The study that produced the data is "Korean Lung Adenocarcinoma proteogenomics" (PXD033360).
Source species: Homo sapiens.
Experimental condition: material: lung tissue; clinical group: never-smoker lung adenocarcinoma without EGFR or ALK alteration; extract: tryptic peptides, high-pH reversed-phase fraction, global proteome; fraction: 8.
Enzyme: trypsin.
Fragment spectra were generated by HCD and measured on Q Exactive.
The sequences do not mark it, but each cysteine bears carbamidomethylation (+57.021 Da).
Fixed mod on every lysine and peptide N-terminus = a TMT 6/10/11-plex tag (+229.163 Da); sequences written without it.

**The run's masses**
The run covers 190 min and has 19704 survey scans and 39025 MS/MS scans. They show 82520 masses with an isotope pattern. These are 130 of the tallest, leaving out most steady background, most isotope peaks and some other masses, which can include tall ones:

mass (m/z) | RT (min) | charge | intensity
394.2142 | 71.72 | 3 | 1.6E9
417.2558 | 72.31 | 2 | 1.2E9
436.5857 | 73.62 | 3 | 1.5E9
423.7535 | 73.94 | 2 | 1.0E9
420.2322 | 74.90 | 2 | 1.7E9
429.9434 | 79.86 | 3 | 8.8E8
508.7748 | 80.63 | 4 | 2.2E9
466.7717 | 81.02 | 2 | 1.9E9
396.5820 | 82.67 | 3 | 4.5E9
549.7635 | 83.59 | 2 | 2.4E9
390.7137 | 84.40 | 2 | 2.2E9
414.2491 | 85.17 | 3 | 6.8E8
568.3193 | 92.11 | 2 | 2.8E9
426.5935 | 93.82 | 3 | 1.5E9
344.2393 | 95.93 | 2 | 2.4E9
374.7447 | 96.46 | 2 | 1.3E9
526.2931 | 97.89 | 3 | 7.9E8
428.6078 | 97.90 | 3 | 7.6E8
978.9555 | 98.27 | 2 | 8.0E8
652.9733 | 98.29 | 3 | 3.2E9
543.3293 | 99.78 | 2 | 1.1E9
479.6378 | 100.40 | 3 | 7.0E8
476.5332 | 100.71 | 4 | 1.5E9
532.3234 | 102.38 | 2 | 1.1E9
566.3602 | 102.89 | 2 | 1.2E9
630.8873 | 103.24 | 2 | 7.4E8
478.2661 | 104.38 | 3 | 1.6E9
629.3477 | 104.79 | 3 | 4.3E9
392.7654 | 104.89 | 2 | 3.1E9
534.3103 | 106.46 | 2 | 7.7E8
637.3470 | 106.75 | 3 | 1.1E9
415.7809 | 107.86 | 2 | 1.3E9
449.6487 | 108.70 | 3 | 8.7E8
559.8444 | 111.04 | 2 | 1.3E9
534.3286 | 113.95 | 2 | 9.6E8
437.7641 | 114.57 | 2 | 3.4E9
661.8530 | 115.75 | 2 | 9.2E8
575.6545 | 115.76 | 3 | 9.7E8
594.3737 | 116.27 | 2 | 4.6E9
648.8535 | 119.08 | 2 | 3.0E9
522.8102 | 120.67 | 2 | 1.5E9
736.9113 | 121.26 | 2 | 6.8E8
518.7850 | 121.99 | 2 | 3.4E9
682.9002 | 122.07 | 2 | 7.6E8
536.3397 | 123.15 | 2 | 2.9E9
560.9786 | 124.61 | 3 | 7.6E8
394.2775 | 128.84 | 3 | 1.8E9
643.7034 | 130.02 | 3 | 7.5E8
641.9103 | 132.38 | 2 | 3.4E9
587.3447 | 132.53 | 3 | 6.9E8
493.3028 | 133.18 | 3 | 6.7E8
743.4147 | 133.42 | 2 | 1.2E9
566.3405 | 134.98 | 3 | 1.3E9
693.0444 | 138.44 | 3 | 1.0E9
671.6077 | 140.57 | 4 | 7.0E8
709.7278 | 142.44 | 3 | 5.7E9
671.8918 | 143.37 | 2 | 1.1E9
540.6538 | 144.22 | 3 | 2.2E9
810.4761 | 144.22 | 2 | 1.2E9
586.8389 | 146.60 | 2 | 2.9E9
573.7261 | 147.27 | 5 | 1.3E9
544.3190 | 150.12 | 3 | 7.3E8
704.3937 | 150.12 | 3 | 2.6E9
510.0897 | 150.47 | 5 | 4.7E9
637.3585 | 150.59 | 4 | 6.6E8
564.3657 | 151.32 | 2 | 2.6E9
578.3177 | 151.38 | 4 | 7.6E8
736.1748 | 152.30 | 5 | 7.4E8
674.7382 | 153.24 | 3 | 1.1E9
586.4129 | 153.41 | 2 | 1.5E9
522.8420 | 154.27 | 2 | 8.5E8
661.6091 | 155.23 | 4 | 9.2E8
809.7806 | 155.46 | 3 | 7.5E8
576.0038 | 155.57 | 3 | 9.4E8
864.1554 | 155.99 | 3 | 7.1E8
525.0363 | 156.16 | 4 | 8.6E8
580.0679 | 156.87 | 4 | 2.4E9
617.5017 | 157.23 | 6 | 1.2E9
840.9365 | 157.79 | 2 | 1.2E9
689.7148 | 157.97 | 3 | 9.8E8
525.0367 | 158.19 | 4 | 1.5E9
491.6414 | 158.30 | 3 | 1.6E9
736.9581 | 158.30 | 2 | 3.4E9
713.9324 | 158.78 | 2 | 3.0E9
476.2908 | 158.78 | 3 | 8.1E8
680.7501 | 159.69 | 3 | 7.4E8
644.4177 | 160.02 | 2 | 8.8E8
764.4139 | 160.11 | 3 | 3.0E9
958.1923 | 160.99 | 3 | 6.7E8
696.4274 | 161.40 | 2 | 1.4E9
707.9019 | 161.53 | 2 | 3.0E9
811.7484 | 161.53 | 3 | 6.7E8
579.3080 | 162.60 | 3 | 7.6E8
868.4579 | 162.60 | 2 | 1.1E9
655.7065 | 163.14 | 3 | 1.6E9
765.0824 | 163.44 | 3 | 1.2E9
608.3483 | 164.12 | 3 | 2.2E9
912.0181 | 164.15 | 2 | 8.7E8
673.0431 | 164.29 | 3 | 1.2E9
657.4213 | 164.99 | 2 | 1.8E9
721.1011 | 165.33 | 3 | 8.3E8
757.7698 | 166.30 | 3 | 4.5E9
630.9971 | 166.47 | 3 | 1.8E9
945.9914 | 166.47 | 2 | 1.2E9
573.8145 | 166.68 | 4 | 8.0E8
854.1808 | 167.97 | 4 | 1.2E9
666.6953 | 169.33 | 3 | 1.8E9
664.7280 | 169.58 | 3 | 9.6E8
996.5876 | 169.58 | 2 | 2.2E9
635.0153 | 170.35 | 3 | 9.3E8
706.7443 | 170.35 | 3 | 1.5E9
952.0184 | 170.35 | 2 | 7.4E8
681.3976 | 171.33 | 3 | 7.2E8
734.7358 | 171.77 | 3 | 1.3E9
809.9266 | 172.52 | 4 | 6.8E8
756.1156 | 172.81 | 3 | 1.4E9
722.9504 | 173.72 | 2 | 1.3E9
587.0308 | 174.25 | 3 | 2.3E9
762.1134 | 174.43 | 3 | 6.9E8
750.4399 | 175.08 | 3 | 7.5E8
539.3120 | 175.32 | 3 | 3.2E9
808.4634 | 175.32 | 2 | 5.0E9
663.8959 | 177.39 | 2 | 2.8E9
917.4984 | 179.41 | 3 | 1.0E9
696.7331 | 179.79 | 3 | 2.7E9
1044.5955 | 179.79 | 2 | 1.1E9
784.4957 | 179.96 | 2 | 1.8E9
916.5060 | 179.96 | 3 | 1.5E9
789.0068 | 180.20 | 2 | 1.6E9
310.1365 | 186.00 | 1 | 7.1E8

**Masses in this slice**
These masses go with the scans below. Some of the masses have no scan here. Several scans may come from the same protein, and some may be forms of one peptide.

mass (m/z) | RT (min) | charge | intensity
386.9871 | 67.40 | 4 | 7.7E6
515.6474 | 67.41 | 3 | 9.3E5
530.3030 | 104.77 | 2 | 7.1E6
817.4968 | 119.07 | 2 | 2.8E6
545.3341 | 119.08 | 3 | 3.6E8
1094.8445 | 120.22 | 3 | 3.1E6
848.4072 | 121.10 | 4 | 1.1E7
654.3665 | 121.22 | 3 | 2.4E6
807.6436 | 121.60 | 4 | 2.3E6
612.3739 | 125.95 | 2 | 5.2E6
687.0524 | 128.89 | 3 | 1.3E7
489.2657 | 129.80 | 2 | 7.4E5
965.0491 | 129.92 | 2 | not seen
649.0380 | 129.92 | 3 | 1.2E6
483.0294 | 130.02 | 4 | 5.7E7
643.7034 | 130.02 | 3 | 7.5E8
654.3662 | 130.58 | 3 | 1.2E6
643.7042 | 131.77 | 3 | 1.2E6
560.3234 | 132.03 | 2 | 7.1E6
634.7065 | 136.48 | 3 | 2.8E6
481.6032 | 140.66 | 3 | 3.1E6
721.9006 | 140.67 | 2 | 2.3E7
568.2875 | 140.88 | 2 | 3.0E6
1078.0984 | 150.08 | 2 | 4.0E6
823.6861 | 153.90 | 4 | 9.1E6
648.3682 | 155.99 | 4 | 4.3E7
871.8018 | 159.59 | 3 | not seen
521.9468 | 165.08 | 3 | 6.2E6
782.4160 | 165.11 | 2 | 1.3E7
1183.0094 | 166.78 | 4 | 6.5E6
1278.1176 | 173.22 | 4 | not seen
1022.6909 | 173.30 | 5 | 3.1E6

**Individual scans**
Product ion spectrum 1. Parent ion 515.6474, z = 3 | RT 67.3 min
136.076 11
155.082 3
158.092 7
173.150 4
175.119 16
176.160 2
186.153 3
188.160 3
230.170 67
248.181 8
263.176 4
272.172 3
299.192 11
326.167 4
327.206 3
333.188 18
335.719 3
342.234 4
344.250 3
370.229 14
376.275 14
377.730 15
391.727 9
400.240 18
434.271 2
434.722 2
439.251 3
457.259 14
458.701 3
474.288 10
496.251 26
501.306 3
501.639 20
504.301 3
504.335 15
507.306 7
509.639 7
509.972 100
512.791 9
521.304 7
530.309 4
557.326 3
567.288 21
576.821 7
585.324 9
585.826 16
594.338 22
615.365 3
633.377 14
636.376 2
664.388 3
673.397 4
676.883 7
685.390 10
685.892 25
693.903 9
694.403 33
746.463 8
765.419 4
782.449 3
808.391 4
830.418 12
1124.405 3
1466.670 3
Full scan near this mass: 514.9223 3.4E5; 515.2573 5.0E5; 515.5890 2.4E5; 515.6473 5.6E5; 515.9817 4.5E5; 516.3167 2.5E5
What it could be:
  RRQEIEQK (confidence 99%)
Fragment annotation: y1 (376.275), y2 (504.335), y3 (633.377), y4 (746.463), b3^2 (335.719), b4^2 (400.240), b6^2 (521.304), y3-H2O (615.365), b2-NH3^2 (263.176), b3-NH3^2 (327.206), b4-NH3 (782.449), b4-NH3^2 (391.727), b6-NH3^2 (512.791), b7-NH3^2 (576.821), p-H2O^3 (509.639), p-NH3^3 (509.972), intact tag (230.170)

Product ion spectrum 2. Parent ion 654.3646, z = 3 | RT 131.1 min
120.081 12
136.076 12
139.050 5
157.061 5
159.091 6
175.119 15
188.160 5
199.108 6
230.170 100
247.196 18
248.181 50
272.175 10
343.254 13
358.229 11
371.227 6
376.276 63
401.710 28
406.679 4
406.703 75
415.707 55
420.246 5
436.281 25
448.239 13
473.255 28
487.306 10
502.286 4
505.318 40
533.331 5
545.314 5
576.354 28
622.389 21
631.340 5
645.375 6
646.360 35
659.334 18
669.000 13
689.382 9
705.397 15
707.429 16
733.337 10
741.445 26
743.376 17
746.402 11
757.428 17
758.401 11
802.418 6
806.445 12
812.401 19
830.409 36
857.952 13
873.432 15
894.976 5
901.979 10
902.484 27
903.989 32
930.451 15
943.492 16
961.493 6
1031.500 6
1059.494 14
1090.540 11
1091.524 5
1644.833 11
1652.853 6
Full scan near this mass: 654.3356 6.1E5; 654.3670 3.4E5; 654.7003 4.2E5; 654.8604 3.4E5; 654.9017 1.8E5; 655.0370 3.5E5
What it could be:
  W[Dioxidation]LQGSQELPREK (confidence 90%)
Fragment annotation: y1 (376.276), y2 (505.318), y5^2 (436.281), y11^2 (757.428), b1 (448.239), b3 (689.382), b4 (746.402), b6 (961.493), b7 (1090.540), y2-H2O (487.306), y4-NH3 (741.445), y4-NH3^2 (371.227), b6-H2O (943.492), a1 (420.246), a2 (533.331), W immonium (159.091), intact tag (230.170)

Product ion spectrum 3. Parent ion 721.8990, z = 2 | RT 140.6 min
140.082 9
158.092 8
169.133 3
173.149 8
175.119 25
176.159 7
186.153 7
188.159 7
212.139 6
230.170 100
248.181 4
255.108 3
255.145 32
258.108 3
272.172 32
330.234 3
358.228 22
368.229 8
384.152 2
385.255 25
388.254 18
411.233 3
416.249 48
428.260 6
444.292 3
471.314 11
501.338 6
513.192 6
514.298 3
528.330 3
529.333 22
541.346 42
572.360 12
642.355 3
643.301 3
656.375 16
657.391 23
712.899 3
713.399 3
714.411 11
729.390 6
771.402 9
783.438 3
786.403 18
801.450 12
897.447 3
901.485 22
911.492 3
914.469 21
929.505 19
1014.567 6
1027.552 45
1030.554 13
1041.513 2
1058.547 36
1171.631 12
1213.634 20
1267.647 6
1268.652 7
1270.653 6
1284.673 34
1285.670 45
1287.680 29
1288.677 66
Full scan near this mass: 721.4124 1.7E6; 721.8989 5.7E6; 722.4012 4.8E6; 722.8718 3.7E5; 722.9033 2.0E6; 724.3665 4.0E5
What it could be:
  WLQGSQELPR (confidence 99%)
Fragment annotation: y1 (175.119), y2 (272.172), y3 (385.255), y4 (514.298), y5 (642.355), y6 (729.390), y7 (786.403), y8 (914.469), y9 (1027.552), b1 (416.249), b2 (529.333), b3 (657.391), b4 (714.411), b5 (801.450), b6 (929.505), b7 (1058.547), b8 (1171.631), y1-NH3 (158.092), y2-NH3 (255.145), y3-NH3 (368.229), y8-NH3 (897.447), b5-H2O (783.438), b6-H2O (911.492), b7-NH3 (1041.513), a1 (388.254), a2 (501.338), a7 (1030.554), p-H2O^2 (712.899), int. QE (258.108), intact tag (230.170), p-H2O^2 isotope (713.399)

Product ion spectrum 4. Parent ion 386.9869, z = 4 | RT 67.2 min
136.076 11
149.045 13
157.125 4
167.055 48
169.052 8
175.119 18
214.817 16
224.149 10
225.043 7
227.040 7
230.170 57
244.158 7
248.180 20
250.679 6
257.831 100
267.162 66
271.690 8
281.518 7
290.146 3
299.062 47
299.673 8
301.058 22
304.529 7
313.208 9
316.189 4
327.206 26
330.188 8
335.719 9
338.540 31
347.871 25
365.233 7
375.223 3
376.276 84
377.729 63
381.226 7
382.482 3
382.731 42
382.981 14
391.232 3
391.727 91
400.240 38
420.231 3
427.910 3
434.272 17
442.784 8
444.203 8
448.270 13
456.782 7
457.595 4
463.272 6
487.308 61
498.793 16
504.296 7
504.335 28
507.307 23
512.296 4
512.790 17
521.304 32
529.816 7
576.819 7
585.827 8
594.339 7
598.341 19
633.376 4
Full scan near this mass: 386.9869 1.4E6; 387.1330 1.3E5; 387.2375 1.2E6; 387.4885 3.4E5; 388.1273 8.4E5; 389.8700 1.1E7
The same neutral mass as scan 1, in a different charge state and at about the same time. The peaks in common include that scan's b3^2, b4^2, b6^2, y1, y2 and y3.
What it could be:
  RRQEIEQK (confidence 98%)
Fragment annotation: y1 (376.276), y2 (504.335), y3 (633.376), b2^2 (271.690), b3^2 (335.719), b3^3 (224.149), b4^2 (400.240), b4^3 (267.162), b5^2 (456.782), b6^2 (521.304), b6^3 (347.871), y2-NH3 (487.308), y2-NH3^2 (244.158), b3-NH3^2 (327.206), b4-H2O^2 (391.232), b4-NH3^2 (391.727), b5-NH3^2 (448.270), b6-H2O^2 (512.296), b6-NH3^2 (512.790), b7-NH3^2 (576.819), p-H2O^4 (382.482), p-NH3^4 (382.731), intact tag (230.170), p-NH3^4 isotope (382.981)

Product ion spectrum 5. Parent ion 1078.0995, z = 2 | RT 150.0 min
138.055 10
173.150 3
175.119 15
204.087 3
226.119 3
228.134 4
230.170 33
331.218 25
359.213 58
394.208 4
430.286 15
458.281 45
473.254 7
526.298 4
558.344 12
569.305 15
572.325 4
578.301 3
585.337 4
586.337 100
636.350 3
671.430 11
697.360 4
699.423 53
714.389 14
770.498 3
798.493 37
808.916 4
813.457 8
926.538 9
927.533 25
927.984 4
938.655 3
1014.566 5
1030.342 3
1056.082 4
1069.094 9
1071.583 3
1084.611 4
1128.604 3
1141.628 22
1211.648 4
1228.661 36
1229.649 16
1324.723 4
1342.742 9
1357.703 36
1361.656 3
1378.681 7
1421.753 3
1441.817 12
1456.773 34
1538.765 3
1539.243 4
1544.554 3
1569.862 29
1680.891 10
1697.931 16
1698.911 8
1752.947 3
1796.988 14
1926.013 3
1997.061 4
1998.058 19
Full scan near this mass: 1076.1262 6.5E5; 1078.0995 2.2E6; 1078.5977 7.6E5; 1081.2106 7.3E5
What it could be: not identified

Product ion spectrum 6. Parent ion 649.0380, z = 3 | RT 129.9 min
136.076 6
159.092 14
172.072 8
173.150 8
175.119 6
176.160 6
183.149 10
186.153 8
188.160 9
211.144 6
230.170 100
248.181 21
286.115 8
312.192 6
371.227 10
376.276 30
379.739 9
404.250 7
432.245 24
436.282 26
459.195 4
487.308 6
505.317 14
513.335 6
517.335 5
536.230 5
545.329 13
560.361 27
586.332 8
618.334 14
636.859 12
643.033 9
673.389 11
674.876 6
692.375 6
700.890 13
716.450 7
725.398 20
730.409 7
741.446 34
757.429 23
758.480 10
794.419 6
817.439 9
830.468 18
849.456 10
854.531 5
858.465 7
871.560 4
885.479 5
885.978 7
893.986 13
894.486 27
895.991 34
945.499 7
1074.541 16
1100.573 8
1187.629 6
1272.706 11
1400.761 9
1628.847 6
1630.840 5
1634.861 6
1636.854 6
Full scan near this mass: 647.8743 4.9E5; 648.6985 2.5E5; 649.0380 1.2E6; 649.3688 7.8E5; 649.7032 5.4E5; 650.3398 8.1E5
Relative to scan 2, this peptide measures about 15.98 Da lighter. The peaks in common include scan 2's y1, y2, y5^2 and y11^2. Shifted by that mass: scan 2's b3 to 673.389, b4 to 730.409, b6 to 945.499, b7 to 1074.541.
What it could be:
  W[Oxidation]LQGSQELPREK (confidence 90%)
Fragment annotation: y1 (376.276), y2 (505.317), y4 (758.480), y4^2 (379.739), y5 (871.560), y5^2 (436.282), y9 (1272.706), y9^2 (636.859), y10 (1400.761), y10^2 (700.890), y11^2 (757.429), b1 (432.245), b2 (545.329), b3 (673.389), b4 (730.409), b5 (817.439), b6 (945.499), b7 (1074.541), b8 (1187.629), y2-H2O (487.308), y4-NH3 (741.446), y4-NH3^2 (371.227), y5-NH3 (854.531), y10-NH3^2 (692.375), a1 (404.250), a2 (517.335), p-H2O^3 (643.033), int. LP-CO (183.149), int. LP (211.144), W immonium (159.092), intact tag (230.170)

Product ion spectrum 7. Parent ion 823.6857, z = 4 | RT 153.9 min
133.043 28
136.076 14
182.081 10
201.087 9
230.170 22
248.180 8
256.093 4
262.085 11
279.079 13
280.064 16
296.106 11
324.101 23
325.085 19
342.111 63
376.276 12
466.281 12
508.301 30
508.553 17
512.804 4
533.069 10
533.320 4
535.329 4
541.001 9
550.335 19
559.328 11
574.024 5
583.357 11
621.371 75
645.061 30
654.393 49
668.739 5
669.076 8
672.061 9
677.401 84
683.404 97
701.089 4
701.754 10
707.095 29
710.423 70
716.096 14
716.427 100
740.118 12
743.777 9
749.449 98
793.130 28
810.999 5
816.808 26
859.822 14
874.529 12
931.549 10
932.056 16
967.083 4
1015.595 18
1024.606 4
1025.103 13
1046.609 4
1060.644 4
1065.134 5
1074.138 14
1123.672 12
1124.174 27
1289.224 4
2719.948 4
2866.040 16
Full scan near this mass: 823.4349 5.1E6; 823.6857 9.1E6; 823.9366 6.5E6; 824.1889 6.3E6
What it could be:
  TIDRLAGKPTHVNVSVVMAEVDGTCY selected as M+1 (confidence 99%)
Fragment annotation: y1 (182.081), y2 (342.111), b3 (559.328), b11^3 (550.335), b12^2 (874.529), b12^3 (583.357), b13^2 (931.549), b13^3 (621.371), b14^3 (654.393), b15^2 (1024.606), b15^3 (683.404), b16^2 (1074.138), b16^3 (716.427), b17^2 (1123.672), b17^3 (749.449), b18^3 (793.130), b19^3 (816.808), b20^2 (1289.224), b20^3 (859.822), y2-H2O (324.101), b15-H2O^2 (1015.595), b16-H2O^2 (1065.134), int. AE (201.087), int. TC (262.085), C(cam) immonium (133.043), Y immonium (136.076), intact tag (230.170), b13^2 isotope (932.056), b15^2 isotope (1025.103), b17^2 isotope (1124.174)

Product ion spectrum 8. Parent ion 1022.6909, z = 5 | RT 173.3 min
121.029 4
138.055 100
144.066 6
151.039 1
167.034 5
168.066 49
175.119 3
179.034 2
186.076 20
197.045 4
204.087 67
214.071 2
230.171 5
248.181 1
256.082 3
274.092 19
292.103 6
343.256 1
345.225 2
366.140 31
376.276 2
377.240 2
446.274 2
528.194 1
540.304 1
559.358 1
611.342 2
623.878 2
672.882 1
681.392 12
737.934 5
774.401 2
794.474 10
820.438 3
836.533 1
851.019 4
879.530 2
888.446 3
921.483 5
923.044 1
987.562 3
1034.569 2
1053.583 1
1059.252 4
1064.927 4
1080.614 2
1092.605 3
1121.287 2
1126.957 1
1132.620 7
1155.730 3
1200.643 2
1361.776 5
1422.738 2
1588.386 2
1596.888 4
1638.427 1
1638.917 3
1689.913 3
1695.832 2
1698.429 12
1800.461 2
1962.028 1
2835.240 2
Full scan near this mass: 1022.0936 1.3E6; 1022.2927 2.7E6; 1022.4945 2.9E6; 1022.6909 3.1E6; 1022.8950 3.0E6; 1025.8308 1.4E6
What it could be:
  LSLHRPALEDLLLGSEANLTCTLTGLR carrying about 1915 Da of N-glycan of unsettled composition, taking the precursor as the M+2 isotope peak (confidence 90%)
Fragment annotation: y1 (175.119), y3 (345.225), y4 (446.274), y5 (559.358), y7 (820.438), y8 (921.483), y9 (1034.569), b1 (343.256), b5 (836.533), b9^2 (623.878), b10 (1361.776), b10^2 (681.392), b11^2 (737.934), b12^2 (794.474), b13^2 (851.019), b14^2 (879.530), b15^2 (923.044), b16^2 (987.562), b10-NH3^2 (672.882), ox HexNAc fragment (138.055), ox HexNAc fragment (144.066), ox HexNAc-2H2O (168.066), ox HexNAc-H2O (186.076), ox HexNAc (204.087), ox HexHexNAc (366.140), ox Hex2HexNAc (528.194), Y0^3 (1064.927), Y1^3 (1132.620), Y0^2 (1596.888), Y1^2 (1698.429), Y4^2 (1962.028), intact tag (230.171)

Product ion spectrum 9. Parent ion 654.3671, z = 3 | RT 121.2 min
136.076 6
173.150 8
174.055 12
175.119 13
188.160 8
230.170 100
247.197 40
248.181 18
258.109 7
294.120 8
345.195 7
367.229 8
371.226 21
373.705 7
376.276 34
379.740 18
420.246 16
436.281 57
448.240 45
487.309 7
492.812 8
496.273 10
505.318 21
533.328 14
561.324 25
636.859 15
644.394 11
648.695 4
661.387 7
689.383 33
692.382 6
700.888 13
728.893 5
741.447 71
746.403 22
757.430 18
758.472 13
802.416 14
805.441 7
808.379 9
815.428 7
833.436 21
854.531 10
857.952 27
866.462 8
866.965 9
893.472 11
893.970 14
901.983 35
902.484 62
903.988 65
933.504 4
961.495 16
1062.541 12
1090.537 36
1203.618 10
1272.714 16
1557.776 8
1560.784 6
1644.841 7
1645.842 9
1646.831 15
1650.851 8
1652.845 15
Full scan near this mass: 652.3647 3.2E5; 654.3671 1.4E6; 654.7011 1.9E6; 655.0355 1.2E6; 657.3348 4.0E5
The same precursor as scan 2, but 10 min earlier. Recurring here: scan 2's b3, b4, b6, b7, y1, y2, y5^2 and y11^2.
What it could be:
  W[Dioxidation]LQGSQELPREK (confidence 90%)
Fragment annotation: y1 (376.276), y2 (505.318), y4 (758.472), y4^2 (379.740), y5^2 (436.281), y9 (1272.714), y9^2 (636.859), y10^2 (700.888), y11^2 (757.430), b1 (448.240), b2 (561.324), b3 (689.383), b4 (746.403), b5 (833.436), b6 (961.495), b7 (1090.537), b8 (1203.618), b10^2 (728.893), y2-H2O (487.309), y3-NH3 (644.394), y4-NH3 (741.447), y4-NH3^2 (371.226), y5-NH3 (854.531), b5-H2O (815.428), a1 (420.246), a2 (533.328), a3 (661.387), a5 (805.441), a6 (933.504), a7 (1062.541), p-NH3^3 (648.695), int. QE (258.109), intact tag (230.170)

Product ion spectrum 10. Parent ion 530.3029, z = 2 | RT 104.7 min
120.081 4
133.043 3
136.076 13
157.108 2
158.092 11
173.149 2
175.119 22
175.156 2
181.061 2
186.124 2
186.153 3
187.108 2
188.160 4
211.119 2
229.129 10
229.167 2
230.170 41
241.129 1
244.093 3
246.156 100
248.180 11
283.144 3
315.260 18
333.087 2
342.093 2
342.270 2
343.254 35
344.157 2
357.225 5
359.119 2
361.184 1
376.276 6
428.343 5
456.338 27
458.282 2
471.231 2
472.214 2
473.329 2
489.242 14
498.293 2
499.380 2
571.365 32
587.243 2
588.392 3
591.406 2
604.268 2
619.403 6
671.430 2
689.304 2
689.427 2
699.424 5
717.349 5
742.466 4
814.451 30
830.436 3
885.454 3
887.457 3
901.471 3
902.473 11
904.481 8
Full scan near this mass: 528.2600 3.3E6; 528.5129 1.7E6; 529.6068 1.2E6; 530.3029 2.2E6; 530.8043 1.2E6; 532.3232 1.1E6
What it could be:
  LIDQDAR (confidence 99%)
Fragment annotation: y1 (175.119), y2 (246.156), y3 (361.184), y4 (489.242), y5 (604.268), y6 (717.349), b1 (343.254), b2 (456.338), b3 (571.365), b4 (699.424), b5 (814.451), y1-H2O (157.108), y1-NH3 (158.092), y2-NH3 (229.129), y3-NH3 (344.157), y4-H2O (471.231), y4-NH3 (472.214), y5-NH3 (587.243), a1 (315.260), a2 (428.343), a4 (671.430), int. DQ (244.093), int. DQD (359.119), intact tag (230.170)

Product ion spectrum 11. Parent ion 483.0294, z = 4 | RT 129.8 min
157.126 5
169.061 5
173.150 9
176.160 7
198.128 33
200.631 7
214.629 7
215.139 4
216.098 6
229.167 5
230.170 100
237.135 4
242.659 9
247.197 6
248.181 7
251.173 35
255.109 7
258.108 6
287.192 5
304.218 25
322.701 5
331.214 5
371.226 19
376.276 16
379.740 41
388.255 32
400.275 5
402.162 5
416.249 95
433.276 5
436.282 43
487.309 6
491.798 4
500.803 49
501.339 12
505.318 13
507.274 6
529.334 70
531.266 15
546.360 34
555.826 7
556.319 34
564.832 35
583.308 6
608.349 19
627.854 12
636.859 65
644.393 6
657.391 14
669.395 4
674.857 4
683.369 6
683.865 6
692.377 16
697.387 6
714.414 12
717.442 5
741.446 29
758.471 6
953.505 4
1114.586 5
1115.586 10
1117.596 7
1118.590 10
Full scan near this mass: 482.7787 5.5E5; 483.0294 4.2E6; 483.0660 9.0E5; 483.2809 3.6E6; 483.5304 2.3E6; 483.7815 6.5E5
Against scan 6, this peptide measures about 16.00 Da lighter. Shared peaks include that scan's y1, y2, y4, y4^2, y5^2 and y9^2. Shifted by that mass: scan 6's b1 to 416.249, b2 to 529.334, b3 to 657.391, b4 to 714.414.
What it could be:
  WLQGSQELPREK (confidence 99%)
Fragment annotation: y1 (376.276), y2 (505.318), y3^2 (331.214), y4 (758.471), y4^2 (379.740), y5^2 (436.282), y6^2 (500.803), y7^2 (564.832), y8^2 (608.349), y9^2 (636.859), b1 (416.249), b2 (529.334), b3 (657.391), b4 (714.414), y2-H2O (487.309), y3-NH3 (644.393), y3-NH3^2 (322.701), y4-NH3 (741.446), y4-NH3^2 (371.226), y6-H2O^2 (491.798), y7-H2O^2 (555.826), y7-NH3^2 (556.319), y9-H2O^2 (627.854), y10-NH3^2 (692.377), b4-NH3 (697.387), a1 (388.255), a2 (501.339), int. SQ (216.098), int. QE (258.108), int. GSQE (402.162), intact tag (230.170)

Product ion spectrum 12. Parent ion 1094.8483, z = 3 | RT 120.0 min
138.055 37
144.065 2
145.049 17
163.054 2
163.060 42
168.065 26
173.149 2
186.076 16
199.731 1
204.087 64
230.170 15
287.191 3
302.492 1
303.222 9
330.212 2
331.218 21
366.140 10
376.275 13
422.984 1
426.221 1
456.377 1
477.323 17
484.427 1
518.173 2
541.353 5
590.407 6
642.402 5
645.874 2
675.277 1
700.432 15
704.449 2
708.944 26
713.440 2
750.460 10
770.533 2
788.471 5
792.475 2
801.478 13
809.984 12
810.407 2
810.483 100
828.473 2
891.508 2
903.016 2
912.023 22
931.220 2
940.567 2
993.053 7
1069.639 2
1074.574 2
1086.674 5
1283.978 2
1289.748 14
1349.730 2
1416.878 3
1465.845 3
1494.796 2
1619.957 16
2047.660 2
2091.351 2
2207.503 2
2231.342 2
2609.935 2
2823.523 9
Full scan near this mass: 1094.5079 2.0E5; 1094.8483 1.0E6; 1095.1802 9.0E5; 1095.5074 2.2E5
What it could be:
  TPLTAN[Glycan:HexNAc2Hex9]ITK selected as M+1 (confidence 90%)
Fragment annotation: y1 (376.275), y2 (477.323), y3 (590.407), y4 (704.449), y8 (1086.674), b1 (331.218), b3 (541.353), b4 (642.402), b5 (713.440), b7 (940.567), y3-NH3^2 (287.191), y8-NH3 (1069.639), a1 (303.222), ox HexNAc fragment (138.055), ox HexNAc fragment (144.065), ox HexNAc-2H2O (168.065), ox HexNAc-H2O (186.076), ox HexNAc (204.087), ox HexHexNAc (366.140), Y0^2 (708.944), Y1^2 (810.483), Y2^2 (912.023), Y3^2 (993.053), Y0 (1416.878), Y1 (1619.957), intact tag (230.170)

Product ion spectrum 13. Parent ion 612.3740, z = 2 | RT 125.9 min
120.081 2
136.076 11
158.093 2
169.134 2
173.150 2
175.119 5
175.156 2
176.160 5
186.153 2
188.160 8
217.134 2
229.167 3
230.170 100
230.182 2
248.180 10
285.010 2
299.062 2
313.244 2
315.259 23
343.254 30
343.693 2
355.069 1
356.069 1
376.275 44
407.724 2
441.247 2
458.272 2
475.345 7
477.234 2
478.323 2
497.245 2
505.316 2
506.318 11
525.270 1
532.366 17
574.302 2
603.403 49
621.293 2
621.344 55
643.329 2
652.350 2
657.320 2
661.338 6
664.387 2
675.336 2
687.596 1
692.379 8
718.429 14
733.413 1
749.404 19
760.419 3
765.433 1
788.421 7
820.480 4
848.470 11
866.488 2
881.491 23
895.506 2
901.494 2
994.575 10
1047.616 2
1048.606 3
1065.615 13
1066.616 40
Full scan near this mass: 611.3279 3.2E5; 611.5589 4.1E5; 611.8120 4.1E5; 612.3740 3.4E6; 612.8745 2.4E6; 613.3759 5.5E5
What it could be:
  LYDAGVK (confidence 99%)
Fragment annotation: y1 (376.275), y2 (475.345), y3 (532.366), y4 (603.403), y5 (718.429), y6 (881.491), y6^2 (441.247), b1 (343.254), b2 (506.318), b3 (621.344), b4 (692.379), b5 (749.404), b6 (848.470), a1 (315.259), a2 (478.323), a4 (664.387), a6 (820.480), Y immonium (136.076), intact tag (230.170)

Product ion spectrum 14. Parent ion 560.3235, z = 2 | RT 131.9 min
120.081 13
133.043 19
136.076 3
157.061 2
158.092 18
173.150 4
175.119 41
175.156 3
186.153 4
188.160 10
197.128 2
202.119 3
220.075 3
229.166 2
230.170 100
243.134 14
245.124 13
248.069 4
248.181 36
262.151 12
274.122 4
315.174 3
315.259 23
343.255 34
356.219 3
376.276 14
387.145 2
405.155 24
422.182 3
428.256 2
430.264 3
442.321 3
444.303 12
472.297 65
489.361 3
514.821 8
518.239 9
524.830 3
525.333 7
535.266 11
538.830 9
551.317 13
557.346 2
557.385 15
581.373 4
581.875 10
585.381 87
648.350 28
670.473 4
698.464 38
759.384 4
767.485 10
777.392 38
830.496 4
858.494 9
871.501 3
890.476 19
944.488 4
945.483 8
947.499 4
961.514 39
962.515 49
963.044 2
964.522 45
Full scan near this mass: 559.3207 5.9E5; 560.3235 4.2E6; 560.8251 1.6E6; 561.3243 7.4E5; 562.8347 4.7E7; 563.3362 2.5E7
What it could be:
  IEIICSR (confidence 98%)
Fragment annotation: y1 (175.119), y2 (262.151), y3 (422.182), y4 (535.266), y5 (648.350), y6 (777.392), b1 (343.255), b2 (472.297), b3 (585.381), b4 (698.464), b5 (858.494), y1-NH3 (158.092), y2-NH3 (245.124), y3-NH3 (405.155), y4-NH3 (518.239), y6-H2O (759.384), a1 (315.259), a2 (444.303), a3 (557.385), a4 (670.473), a5 (830.496), p-H2O^2 (551.317), int. CS-CO (220.075), int. EI (243.134), int. CS (248.069), int. IC (274.122), int. EII (356.219), C(cam) immonium (133.043), intact tag (230.170)

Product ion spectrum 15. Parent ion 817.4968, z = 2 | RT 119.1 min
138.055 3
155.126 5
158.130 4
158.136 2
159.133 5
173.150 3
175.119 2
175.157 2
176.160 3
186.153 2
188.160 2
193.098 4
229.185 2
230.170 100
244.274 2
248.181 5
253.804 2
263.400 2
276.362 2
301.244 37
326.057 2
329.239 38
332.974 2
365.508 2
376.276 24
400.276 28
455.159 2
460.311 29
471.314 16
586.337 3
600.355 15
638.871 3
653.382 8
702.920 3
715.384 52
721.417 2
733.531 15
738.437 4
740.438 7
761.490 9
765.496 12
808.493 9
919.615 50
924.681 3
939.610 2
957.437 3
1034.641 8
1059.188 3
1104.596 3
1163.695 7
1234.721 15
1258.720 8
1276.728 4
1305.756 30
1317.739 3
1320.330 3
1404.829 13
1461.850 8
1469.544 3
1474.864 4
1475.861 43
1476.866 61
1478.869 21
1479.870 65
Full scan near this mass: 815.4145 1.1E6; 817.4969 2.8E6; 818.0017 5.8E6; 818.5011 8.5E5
What it could be:
  VAAEDWKK (confidence 99%)
Fragment annotation: y1 (376.276), y2 (733.531), y3 (919.615), y4 (1034.641), y6 (1234.721), y7 (1305.756), y7^2 (653.382), b1 (329.239), b2 (400.276), b3 (471.314), b4 (600.355), b5 (715.384), b7 (1258.720), a1 (301.244), p-H2O^2 (808.493), intact tag (230.170)

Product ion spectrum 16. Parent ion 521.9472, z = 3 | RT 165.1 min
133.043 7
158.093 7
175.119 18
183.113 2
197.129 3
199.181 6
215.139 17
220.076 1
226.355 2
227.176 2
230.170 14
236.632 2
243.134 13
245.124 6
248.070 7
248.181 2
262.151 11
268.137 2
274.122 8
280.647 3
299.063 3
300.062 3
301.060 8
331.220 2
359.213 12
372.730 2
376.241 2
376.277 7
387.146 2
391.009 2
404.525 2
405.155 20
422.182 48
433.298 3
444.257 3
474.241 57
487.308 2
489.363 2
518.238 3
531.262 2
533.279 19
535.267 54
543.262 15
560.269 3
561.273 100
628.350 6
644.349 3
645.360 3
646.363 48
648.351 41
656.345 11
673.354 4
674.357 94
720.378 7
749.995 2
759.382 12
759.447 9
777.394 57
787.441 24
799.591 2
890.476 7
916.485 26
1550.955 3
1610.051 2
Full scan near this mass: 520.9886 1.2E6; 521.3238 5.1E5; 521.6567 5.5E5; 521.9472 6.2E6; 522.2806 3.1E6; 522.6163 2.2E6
Against scan 14, the neutral mass is about 444.19 Da heavier. Shared peaks include scan 14's y1, y2, y3, y4, y5 and y6. Moved by the same mass: that scan's b1 to 787.441 (b5 here), b2 to 916.485 (b6 here).
What it could be:
  EDSLIEIICSR (confidence 99%)
Fragment annotation: y1 (175.119), y2 (262.151), y3 (422.182), y4 (535.267), y4^2 (268.137), y5 (648.351), y6 (777.394), y7 (890.476), b1 (359.213), b2 (474.241), b3 (561.273), b4 (674.357), b5 (787.441), b6 (916.485), y1-NH3 (158.093), y2-NH3 (245.124), y3-NH3 (405.155), y4-NH3 (518.238), y6-H2O (759.382), b3-H2O (543.262), b4-H2O (656.345), a1 (331.220), a3 (533.279), a4 (646.363), a5 (759.447), int. LI-CO (199.181), int. IE-CO (215.139), int. CS-CO (220.076), int. LI (227.176), int. IE (243.134), int. CS (248.070), int. IC (274.122), C(cam) immonium (133.043), intact tag (230.170)

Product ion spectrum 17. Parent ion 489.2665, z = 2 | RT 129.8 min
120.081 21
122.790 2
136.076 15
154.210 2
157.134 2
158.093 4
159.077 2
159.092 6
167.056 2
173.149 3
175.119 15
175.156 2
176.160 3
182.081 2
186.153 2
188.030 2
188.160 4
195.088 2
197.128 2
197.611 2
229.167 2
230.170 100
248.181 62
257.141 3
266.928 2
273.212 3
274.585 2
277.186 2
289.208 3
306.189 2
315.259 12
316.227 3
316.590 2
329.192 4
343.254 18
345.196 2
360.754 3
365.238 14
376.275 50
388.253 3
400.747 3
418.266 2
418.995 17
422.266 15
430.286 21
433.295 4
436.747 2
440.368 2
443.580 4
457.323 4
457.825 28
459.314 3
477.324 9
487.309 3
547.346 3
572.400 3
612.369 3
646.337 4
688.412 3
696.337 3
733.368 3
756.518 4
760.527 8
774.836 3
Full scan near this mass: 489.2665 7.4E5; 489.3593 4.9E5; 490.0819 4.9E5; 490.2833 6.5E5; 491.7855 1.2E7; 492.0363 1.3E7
What it could be: unassigned

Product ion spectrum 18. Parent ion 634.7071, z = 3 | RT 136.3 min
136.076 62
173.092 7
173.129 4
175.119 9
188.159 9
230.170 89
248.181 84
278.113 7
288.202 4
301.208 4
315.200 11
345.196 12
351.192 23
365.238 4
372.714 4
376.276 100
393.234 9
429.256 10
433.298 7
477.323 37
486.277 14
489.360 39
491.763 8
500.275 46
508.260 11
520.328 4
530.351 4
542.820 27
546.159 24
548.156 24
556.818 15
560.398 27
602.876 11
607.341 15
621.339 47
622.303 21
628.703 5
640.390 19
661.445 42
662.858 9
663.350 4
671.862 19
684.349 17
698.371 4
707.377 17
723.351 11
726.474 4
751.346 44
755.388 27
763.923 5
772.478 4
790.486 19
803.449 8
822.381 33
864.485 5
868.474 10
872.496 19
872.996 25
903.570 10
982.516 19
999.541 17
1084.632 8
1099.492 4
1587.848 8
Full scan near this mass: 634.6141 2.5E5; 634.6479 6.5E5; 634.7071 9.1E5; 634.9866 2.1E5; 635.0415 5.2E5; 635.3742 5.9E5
What it could be:
  AERDALNIETAIK (confidence 99%)
Fragment annotation: y1 (376.276), y2 (489.360), y3 (560.398), y4 (661.445), y5 (790.486), y6 (903.570), b1 (301.208), b4^2 (351.192), b7 (999.541), b7^2 (500.275), b8^2 (556.818), b9^2 (621.339), b10^2 (671.862), b11^2 (707.377), b12^2 (763.923), y5-H2O (772.478), b4-NH3 (684.349), b5-NH3 (755.388), b6-NH3 (868.474), b7-NH3 (982.516), b7-NH3^2 (491.763), b10-H2O^2 (662.858), b10-NH3^2 (663.350), b11-H2O^2 (698.371), p-H2O^3 (628.703), int. TA (173.092), intact tag (230.170)

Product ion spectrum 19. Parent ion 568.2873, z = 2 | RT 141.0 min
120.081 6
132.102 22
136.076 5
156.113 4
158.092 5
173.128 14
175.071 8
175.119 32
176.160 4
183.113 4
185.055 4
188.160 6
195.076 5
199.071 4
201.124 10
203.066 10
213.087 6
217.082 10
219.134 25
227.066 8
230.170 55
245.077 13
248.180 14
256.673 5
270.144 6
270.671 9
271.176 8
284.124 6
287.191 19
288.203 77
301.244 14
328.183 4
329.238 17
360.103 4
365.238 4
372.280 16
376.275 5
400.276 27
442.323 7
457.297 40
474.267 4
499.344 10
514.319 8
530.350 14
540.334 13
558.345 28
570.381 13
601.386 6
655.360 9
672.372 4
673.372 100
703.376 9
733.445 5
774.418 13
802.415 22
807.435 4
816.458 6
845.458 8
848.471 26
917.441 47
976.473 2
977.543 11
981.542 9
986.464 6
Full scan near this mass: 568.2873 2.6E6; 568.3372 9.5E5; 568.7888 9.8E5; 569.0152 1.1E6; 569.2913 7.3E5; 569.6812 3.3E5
What it could be:
  GLGTDEDSL (confidence 99%)
Fragment annotation: y1 (132.102), y2 (219.134), b1 (287.191), b2 (400.276), b3 (457.297), b4 (558.345), b5 (673.372), b6 (802.415), b7 (917.441), y2-H2O (201.124), b4-H2O (540.334), b5-H2O (655.360), b8-H2O (986.464), a2 (372.280), a4 (530.350), a6 (774.418), int. DS-CO (175.071), int. DS-H2O (185.055), int. TD-H2O (199.071), int. DS (203.066), int. TD (217.082), int. DE-H2O (227.066), int. DE (245.077), int. DED (360.103), intact tag (230.170)

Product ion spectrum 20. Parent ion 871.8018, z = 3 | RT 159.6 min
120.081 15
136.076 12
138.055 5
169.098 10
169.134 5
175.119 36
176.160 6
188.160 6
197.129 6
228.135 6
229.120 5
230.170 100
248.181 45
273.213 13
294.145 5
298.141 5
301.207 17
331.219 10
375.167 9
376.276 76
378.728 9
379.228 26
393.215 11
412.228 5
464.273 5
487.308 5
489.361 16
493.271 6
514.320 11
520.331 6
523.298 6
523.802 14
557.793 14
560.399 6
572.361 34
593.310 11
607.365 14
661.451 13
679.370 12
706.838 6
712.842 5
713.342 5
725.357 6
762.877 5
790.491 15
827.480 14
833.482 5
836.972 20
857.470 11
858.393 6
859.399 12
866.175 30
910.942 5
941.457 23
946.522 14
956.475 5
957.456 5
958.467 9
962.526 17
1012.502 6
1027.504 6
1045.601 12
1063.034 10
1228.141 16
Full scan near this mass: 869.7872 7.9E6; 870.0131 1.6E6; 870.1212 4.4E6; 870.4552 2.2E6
Against scan 18, the neutral mass is about 711.28 Da heavier. Recurring here: that scan's b1, y1, y2, y3, y4 and y5. Moved by the same mass, divided by the ion's charge: scan 18's b4^2 to 706.838 (b10^2 here), b10^2 to 1027.504 (b16^2 here), b11^2 to 1063.034 (b17^2 here).
What it could be:
  AYTNFDAERDALNIETAIK (confidence 99%)
Fragment annotation: y1 (376.276), y2 (489.361), y3 (560.399), y4 (661.451), y5 (790.491), y13^2 (836.972), b1 (301.207), b2 (464.273), b4 (679.370), b6 (941.457), b7 (1012.502), b10^2 (706.838), b16^2 (1027.504), b17^2 (1063.034), a1 (273.213), F immonium (120.081), Y immonium (136.076), intact tag (230.170)

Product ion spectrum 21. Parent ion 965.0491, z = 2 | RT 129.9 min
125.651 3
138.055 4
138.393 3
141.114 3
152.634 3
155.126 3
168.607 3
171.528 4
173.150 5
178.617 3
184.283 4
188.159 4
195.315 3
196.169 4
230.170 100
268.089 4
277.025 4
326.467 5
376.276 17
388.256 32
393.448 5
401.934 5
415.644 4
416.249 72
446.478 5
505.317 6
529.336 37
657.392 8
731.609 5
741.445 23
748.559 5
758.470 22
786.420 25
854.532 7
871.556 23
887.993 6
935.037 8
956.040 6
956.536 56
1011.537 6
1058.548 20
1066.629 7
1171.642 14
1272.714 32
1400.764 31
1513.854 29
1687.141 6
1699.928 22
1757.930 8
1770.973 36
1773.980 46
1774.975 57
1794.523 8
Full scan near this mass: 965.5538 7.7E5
Same neutral mass as scan 11, at another charge and at about the same time. Shared peaks include that scan's b1, b2, b3, y1, y2 and y4.
What it could be:
  WLQGSQELPREK (confidence 99%)
Fragment annotation: y1 (376.276), y2 (505.317), y4 (758.470), y5 (871.556), y9 (1272.714), y10 (1400.764), y11 (1513.854), b1 (416.249), b2 (529.336), b3 (657.392), b7 (1058.548), b8 (1171.642), y4-NH3 (741.445), y5-NH3 (854.532), a1 (388.256), p-H2O^2 (956.040), p-NH3^2 (956.536), intact tag (230.170)

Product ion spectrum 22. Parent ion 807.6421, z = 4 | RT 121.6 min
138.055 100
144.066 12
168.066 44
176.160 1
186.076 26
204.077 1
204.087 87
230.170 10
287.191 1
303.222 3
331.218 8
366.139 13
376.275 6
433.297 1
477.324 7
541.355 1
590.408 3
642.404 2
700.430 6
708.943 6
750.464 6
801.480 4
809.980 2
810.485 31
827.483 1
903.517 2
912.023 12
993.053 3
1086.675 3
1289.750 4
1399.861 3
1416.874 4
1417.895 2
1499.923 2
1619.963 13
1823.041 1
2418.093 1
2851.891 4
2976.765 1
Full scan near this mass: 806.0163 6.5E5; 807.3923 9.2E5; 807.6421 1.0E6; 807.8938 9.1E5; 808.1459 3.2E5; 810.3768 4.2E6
What it could be:
  TPLTANITK, glycosylated (about 1810 Da of glycan, composition uncertain), taking the precursor as the M+1 isotope peak (confidence 90%)
Fragment annotation: y1 (376.275), y2 (477.324), y3 (590.408), y8 (1086.675), b1 (331.218), b3 (541.355), b4 (642.404), b6 (827.483), y3-NH3^2 (287.191), a1 (303.222), ox HexNAc fragment (138.055), ox HexNAc fragment (144.066), ox HexNAc-2H2O (168.066), ox HexNAc-H2O (186.076), ox HexNAc (204.087), ox HexHexNAc (366.139), Y0^2 (708.943), Y1^2 (810.485), Y2^2 (912.023), Y3^2 (993.053), Y0 (1416.874), Y1 (1619.963), Y2 (1823.041), intact tag (230.170)

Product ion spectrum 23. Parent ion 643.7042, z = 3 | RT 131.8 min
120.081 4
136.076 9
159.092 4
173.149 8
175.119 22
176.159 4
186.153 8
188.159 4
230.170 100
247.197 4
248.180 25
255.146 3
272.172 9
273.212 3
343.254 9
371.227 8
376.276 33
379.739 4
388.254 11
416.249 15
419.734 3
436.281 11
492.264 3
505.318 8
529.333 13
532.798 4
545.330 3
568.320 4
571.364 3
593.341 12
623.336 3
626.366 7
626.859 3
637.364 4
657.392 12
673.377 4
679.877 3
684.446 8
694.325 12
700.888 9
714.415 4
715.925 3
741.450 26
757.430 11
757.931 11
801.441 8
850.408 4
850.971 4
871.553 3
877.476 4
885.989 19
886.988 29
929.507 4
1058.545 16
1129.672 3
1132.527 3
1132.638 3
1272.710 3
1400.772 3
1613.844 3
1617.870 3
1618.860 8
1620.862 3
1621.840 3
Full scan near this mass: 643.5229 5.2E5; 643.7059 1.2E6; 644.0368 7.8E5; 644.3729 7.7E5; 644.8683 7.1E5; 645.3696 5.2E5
The same neutral mass as scan 11, in a different charge state, but 2 min later. Recurring here: that scan's b1, b2, b3, b4, y1, y2, y4^2 and y5^2.
What it could be:
  WLQGSQELPREK (confidence 99%)
Fragment annotation: y1 (376.276), y2 (505.318), y4^2 (379.739), y5 (871.553), y5^2 (436.281), y9 (1272.710), y10 (1400.772), y10^2 (700.888), y11^2 (757.430), b1 (416.249), b2 (529.333), b3 (657.392), b4 (714.415), b5 (801.441), b6 (929.507), b7 (1058.545), y4-NH3 (741.450), y4-NH3^2 (371.227), a1 (388.254), W immonium (159.092), intact tag (230.170), y11^2 isotope (757.931)

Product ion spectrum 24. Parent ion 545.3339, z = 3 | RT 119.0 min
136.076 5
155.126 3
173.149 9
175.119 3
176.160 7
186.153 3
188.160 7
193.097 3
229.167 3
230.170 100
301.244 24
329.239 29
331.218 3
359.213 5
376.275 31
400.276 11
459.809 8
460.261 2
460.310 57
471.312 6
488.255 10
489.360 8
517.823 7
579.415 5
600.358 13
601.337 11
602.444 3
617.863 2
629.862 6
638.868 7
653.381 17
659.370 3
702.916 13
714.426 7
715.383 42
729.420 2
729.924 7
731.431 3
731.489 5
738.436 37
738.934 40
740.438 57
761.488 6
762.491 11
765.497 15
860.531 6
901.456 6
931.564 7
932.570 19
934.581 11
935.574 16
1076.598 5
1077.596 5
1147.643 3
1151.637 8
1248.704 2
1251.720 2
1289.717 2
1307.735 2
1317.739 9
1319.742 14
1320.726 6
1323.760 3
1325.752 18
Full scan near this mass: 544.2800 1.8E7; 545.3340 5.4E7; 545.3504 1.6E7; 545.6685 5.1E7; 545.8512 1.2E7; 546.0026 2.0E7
Same neutral mass as scan 15, in a different charge state and at about the same time. Recurring here: that scan's b1, b2, b3, b4, b5, y1 and y7^2.
What it could be:
  VAAEDWKK (confidence 99%)
Fragment annotation: y1 (376.275), y3^2 (460.310), y4^2 (517.823), y6^2 (617.863), y7^2 (653.381), b1 (329.239), b2 (400.276), b3 (471.312), b4 (600.358), b5 (715.383), b6 (901.456), b7^2 (629.862), a1 (301.244), int. DWK (659.370), intact tag (230.170)

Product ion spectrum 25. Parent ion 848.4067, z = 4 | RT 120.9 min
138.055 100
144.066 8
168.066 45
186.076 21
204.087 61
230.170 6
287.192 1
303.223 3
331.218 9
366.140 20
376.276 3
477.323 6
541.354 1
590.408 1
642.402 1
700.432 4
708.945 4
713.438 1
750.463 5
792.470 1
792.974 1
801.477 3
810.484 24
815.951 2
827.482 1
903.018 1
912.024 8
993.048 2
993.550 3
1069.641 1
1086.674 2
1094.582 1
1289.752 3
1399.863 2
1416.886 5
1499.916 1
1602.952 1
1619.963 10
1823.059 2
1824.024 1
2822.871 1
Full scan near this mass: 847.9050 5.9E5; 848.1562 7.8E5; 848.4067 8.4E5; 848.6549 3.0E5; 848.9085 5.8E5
What it could be:
  TPLTANITK with an N-glycan of about 1972 Da, composition not settled, taking the precursor as the M+2 isotope peak (confidence 90%)
Fragment annotation: y1 (376.276), y2 (477.323), y3 (590.408), y8 (1086.674), b1 (331.218), b3 (541.354), b4 (642.402), b5 (713.438), b6 (827.482), y3-NH3^2 (287.192), y8-NH3 (1069.641), a1 (303.223), ox HexNAc fragment (138.055), ox HexNAc fragment (144.066), ox HexNAc-2H2O (168.066), ox HexNAc-H2O (186.076), ox HexNAc (204.087), ox HexHexNAc (366.140), Y0^2 (708.945), Y1^2 (810.484), Y2^2 (912.024), Y3^2 (993.048), Y0 (1416.886), Y1 (1619.963), intact tag (230.170), Y3^2 isotope (993.550)

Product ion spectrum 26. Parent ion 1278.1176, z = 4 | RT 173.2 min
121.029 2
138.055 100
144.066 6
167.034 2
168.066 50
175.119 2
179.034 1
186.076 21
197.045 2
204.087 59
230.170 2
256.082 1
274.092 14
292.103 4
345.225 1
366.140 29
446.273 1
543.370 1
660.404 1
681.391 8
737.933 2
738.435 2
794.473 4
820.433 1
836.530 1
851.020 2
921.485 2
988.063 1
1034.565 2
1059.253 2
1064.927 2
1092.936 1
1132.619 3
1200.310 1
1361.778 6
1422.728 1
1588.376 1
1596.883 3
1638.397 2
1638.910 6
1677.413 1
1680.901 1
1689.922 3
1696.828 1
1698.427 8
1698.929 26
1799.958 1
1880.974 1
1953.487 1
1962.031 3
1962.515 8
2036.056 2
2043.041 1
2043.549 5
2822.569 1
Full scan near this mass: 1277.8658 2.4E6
What it could be:
  LSLHRPALEDLLLGSEANLTCTLTGLR carrying about 1915 Da of N-glycan of unsettled composition, taking the precursor as the M+2 isotope peak (confidence 90%)
Fragment annotation: y1 (175.119), y3 (345.225), y4 (446.273), y6 (660.404), y7 (820.433), y8 (921.485), y9 (1034.565), b3 (543.370), b5 (836.530), b10 (1361.778), b10^2 (681.391), b11^2 (737.933), b12^2 (794.473), b13^2 (851.020), ox HexNAc fragment (138.055), ox HexNAc fragment (144.066), ox HexNAc-2H2O (168.066), ox HexNAc-H2O (186.076), ox HexNAc (204.087), ox HexHexNAc (366.140), Y0^3 (1064.927), Y1^3 (1132.619), Y2^3 (1200.310), Y0^2 (1596.883), Y1^2 (1698.427), Y2^2 (1799.958), Y4^2 (1962.031), Y5^2 (2043.041), intact tag (230.170), b11^2 isotope (738.435), Y1^2 isotope (1698.929), Y5^2 isotope (2043.549)

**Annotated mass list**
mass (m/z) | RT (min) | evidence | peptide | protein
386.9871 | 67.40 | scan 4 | RRQEIEQK | PNN
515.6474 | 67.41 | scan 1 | RRQEIEQK | PNN
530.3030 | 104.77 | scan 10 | LIDQDAR | ANXA2
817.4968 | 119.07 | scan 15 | VAAEDWKK | Immunoglobulin alpha-2 heavy chain (P0DOX2) (or a close relative)
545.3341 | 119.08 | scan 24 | VAAEDWKK | Immunoglobulin alpha-2 heavy chain (P0DOX2) (or a close relative)
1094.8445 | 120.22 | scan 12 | TPLTAN[Glycan:HexNAc2Hex9]ITK selected as M+1 | Immunoglobulin alpha-2 heavy chain (P0DOX2) (or a close relative)
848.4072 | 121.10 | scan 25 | TPLTANITK plus an N-glycan near 1972 Da; its composition is open, taking the precursor as the M+2 isotope peak | Immunoglobulin alpha-2 heavy chain (P0DOX2) (or a close relative)
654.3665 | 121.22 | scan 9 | W[Dioxidation]LQGSQELPREK | Immunoglobulin alpha-2 heavy chain (P0DOX2) (or a close relative)
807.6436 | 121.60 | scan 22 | TPLTANITK with an N-glycan of about 1810 Da, composition not settled, taking the precursor as the M+1 isotope peak | Immunoglobulin alpha-2 heavy chain (P0DOX2) (or a close relative)
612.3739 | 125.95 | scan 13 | LYDAGVK | ANXA2 (or a close relative)
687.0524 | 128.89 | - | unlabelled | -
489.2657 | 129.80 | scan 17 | unlabelled | -
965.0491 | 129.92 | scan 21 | WLQGSQELPREK | Immunoglobulin alpha-2 heavy chain (P0DOX2) (or a close relative)
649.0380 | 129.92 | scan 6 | W[Oxidation]LQGSQELPREK | Immunoglobulin alpha-2 heavy chain (P0DOX2) (or a close relative)
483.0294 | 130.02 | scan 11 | WLQGSQELPREK | Immunoglobulin alpha-2 heavy chain (P0DOX2) (or a close relative)
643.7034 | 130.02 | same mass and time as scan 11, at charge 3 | WLQGSQELPREK | Immunoglobulin alpha-2 heavy chain (P0DOX2) (or a close relative)
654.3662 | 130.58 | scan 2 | W[Dioxidation]LQGSQELPREK | Immunoglobulin alpha-2 heavy chain (P0DOX2) (or a close relative)
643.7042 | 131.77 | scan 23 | WLQGSQELPREK | Immunoglobulin alpha-2 heavy chain (P0DOX2) (or a close relative)
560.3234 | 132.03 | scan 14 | IEIICSR | ANXA2 (or a close relative)
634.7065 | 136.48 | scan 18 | AERDALNIETAIK | ANXA2 (or a close relative)
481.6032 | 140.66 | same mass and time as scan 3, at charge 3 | WLQGSQELPR | Immunoglobulin alpha-2 heavy chain (P0DOX2) (or a close relative)
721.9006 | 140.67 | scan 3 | WLQGSQELPR | Immunoglobulin alpha-2 heavy chain (P0DOX2) (or a close relative)
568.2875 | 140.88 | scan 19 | GLGTDEDSL | ANXA2 (or a close relative)
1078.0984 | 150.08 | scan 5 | unlabelled | -
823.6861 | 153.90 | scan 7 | TIDRLAGKPTHVNVSVVMAEVDGTCY selected as M+1 | a variant or close relative of Immunoglobulin alpha-2 heavy chain (P0DOX2)
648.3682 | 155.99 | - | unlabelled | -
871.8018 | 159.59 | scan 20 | AYTNFDAERDALNIETAIK | ANXA2 (or a close relative)
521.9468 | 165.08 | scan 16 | EDSLIEIICSR | ANXA2 (or a close relative)
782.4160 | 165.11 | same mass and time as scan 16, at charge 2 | EDSLIEIICSR | ANXA2 (or a close relative)
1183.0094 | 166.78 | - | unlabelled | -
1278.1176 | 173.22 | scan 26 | LSLHRPALEDLLLGSEANLTCTLTGLR carrying about 1915 Da of N-glycan of unsettled composition, taking the precursor as the M+2 isotope peak | Immunoglobulin alpha-2 heavy chain (P0DOX2) (or a close relative)
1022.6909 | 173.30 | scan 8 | LSLHRPALEDLLLGSEANLTCTLTGLR, glycosylated (about 1915 Da of glycan, composition uncertain), taking the precursor as the M+2 isotope peak | Immunoglobulin alpha-2 heavy chain (P0DOX2) (or a close relative)

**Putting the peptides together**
- Scans 2, 3, 6, 7, 8, 9, 11, 12, 15, 21, 22, 23, 24, 25 and 26: 6 peptides of Immunoglobulin alpha-2 heavy chain (P0DOX2) or of its close relatives.
- Scans 10, 13, 14, 16, 18, 19 and 20: 7 peptides of Annexin A2 (ANXA2, P07355). These scans cover residues 29-47, 120-135, 190-196 and 198-204 of its 339 residues. 6 of the peptides could also come from a close relative.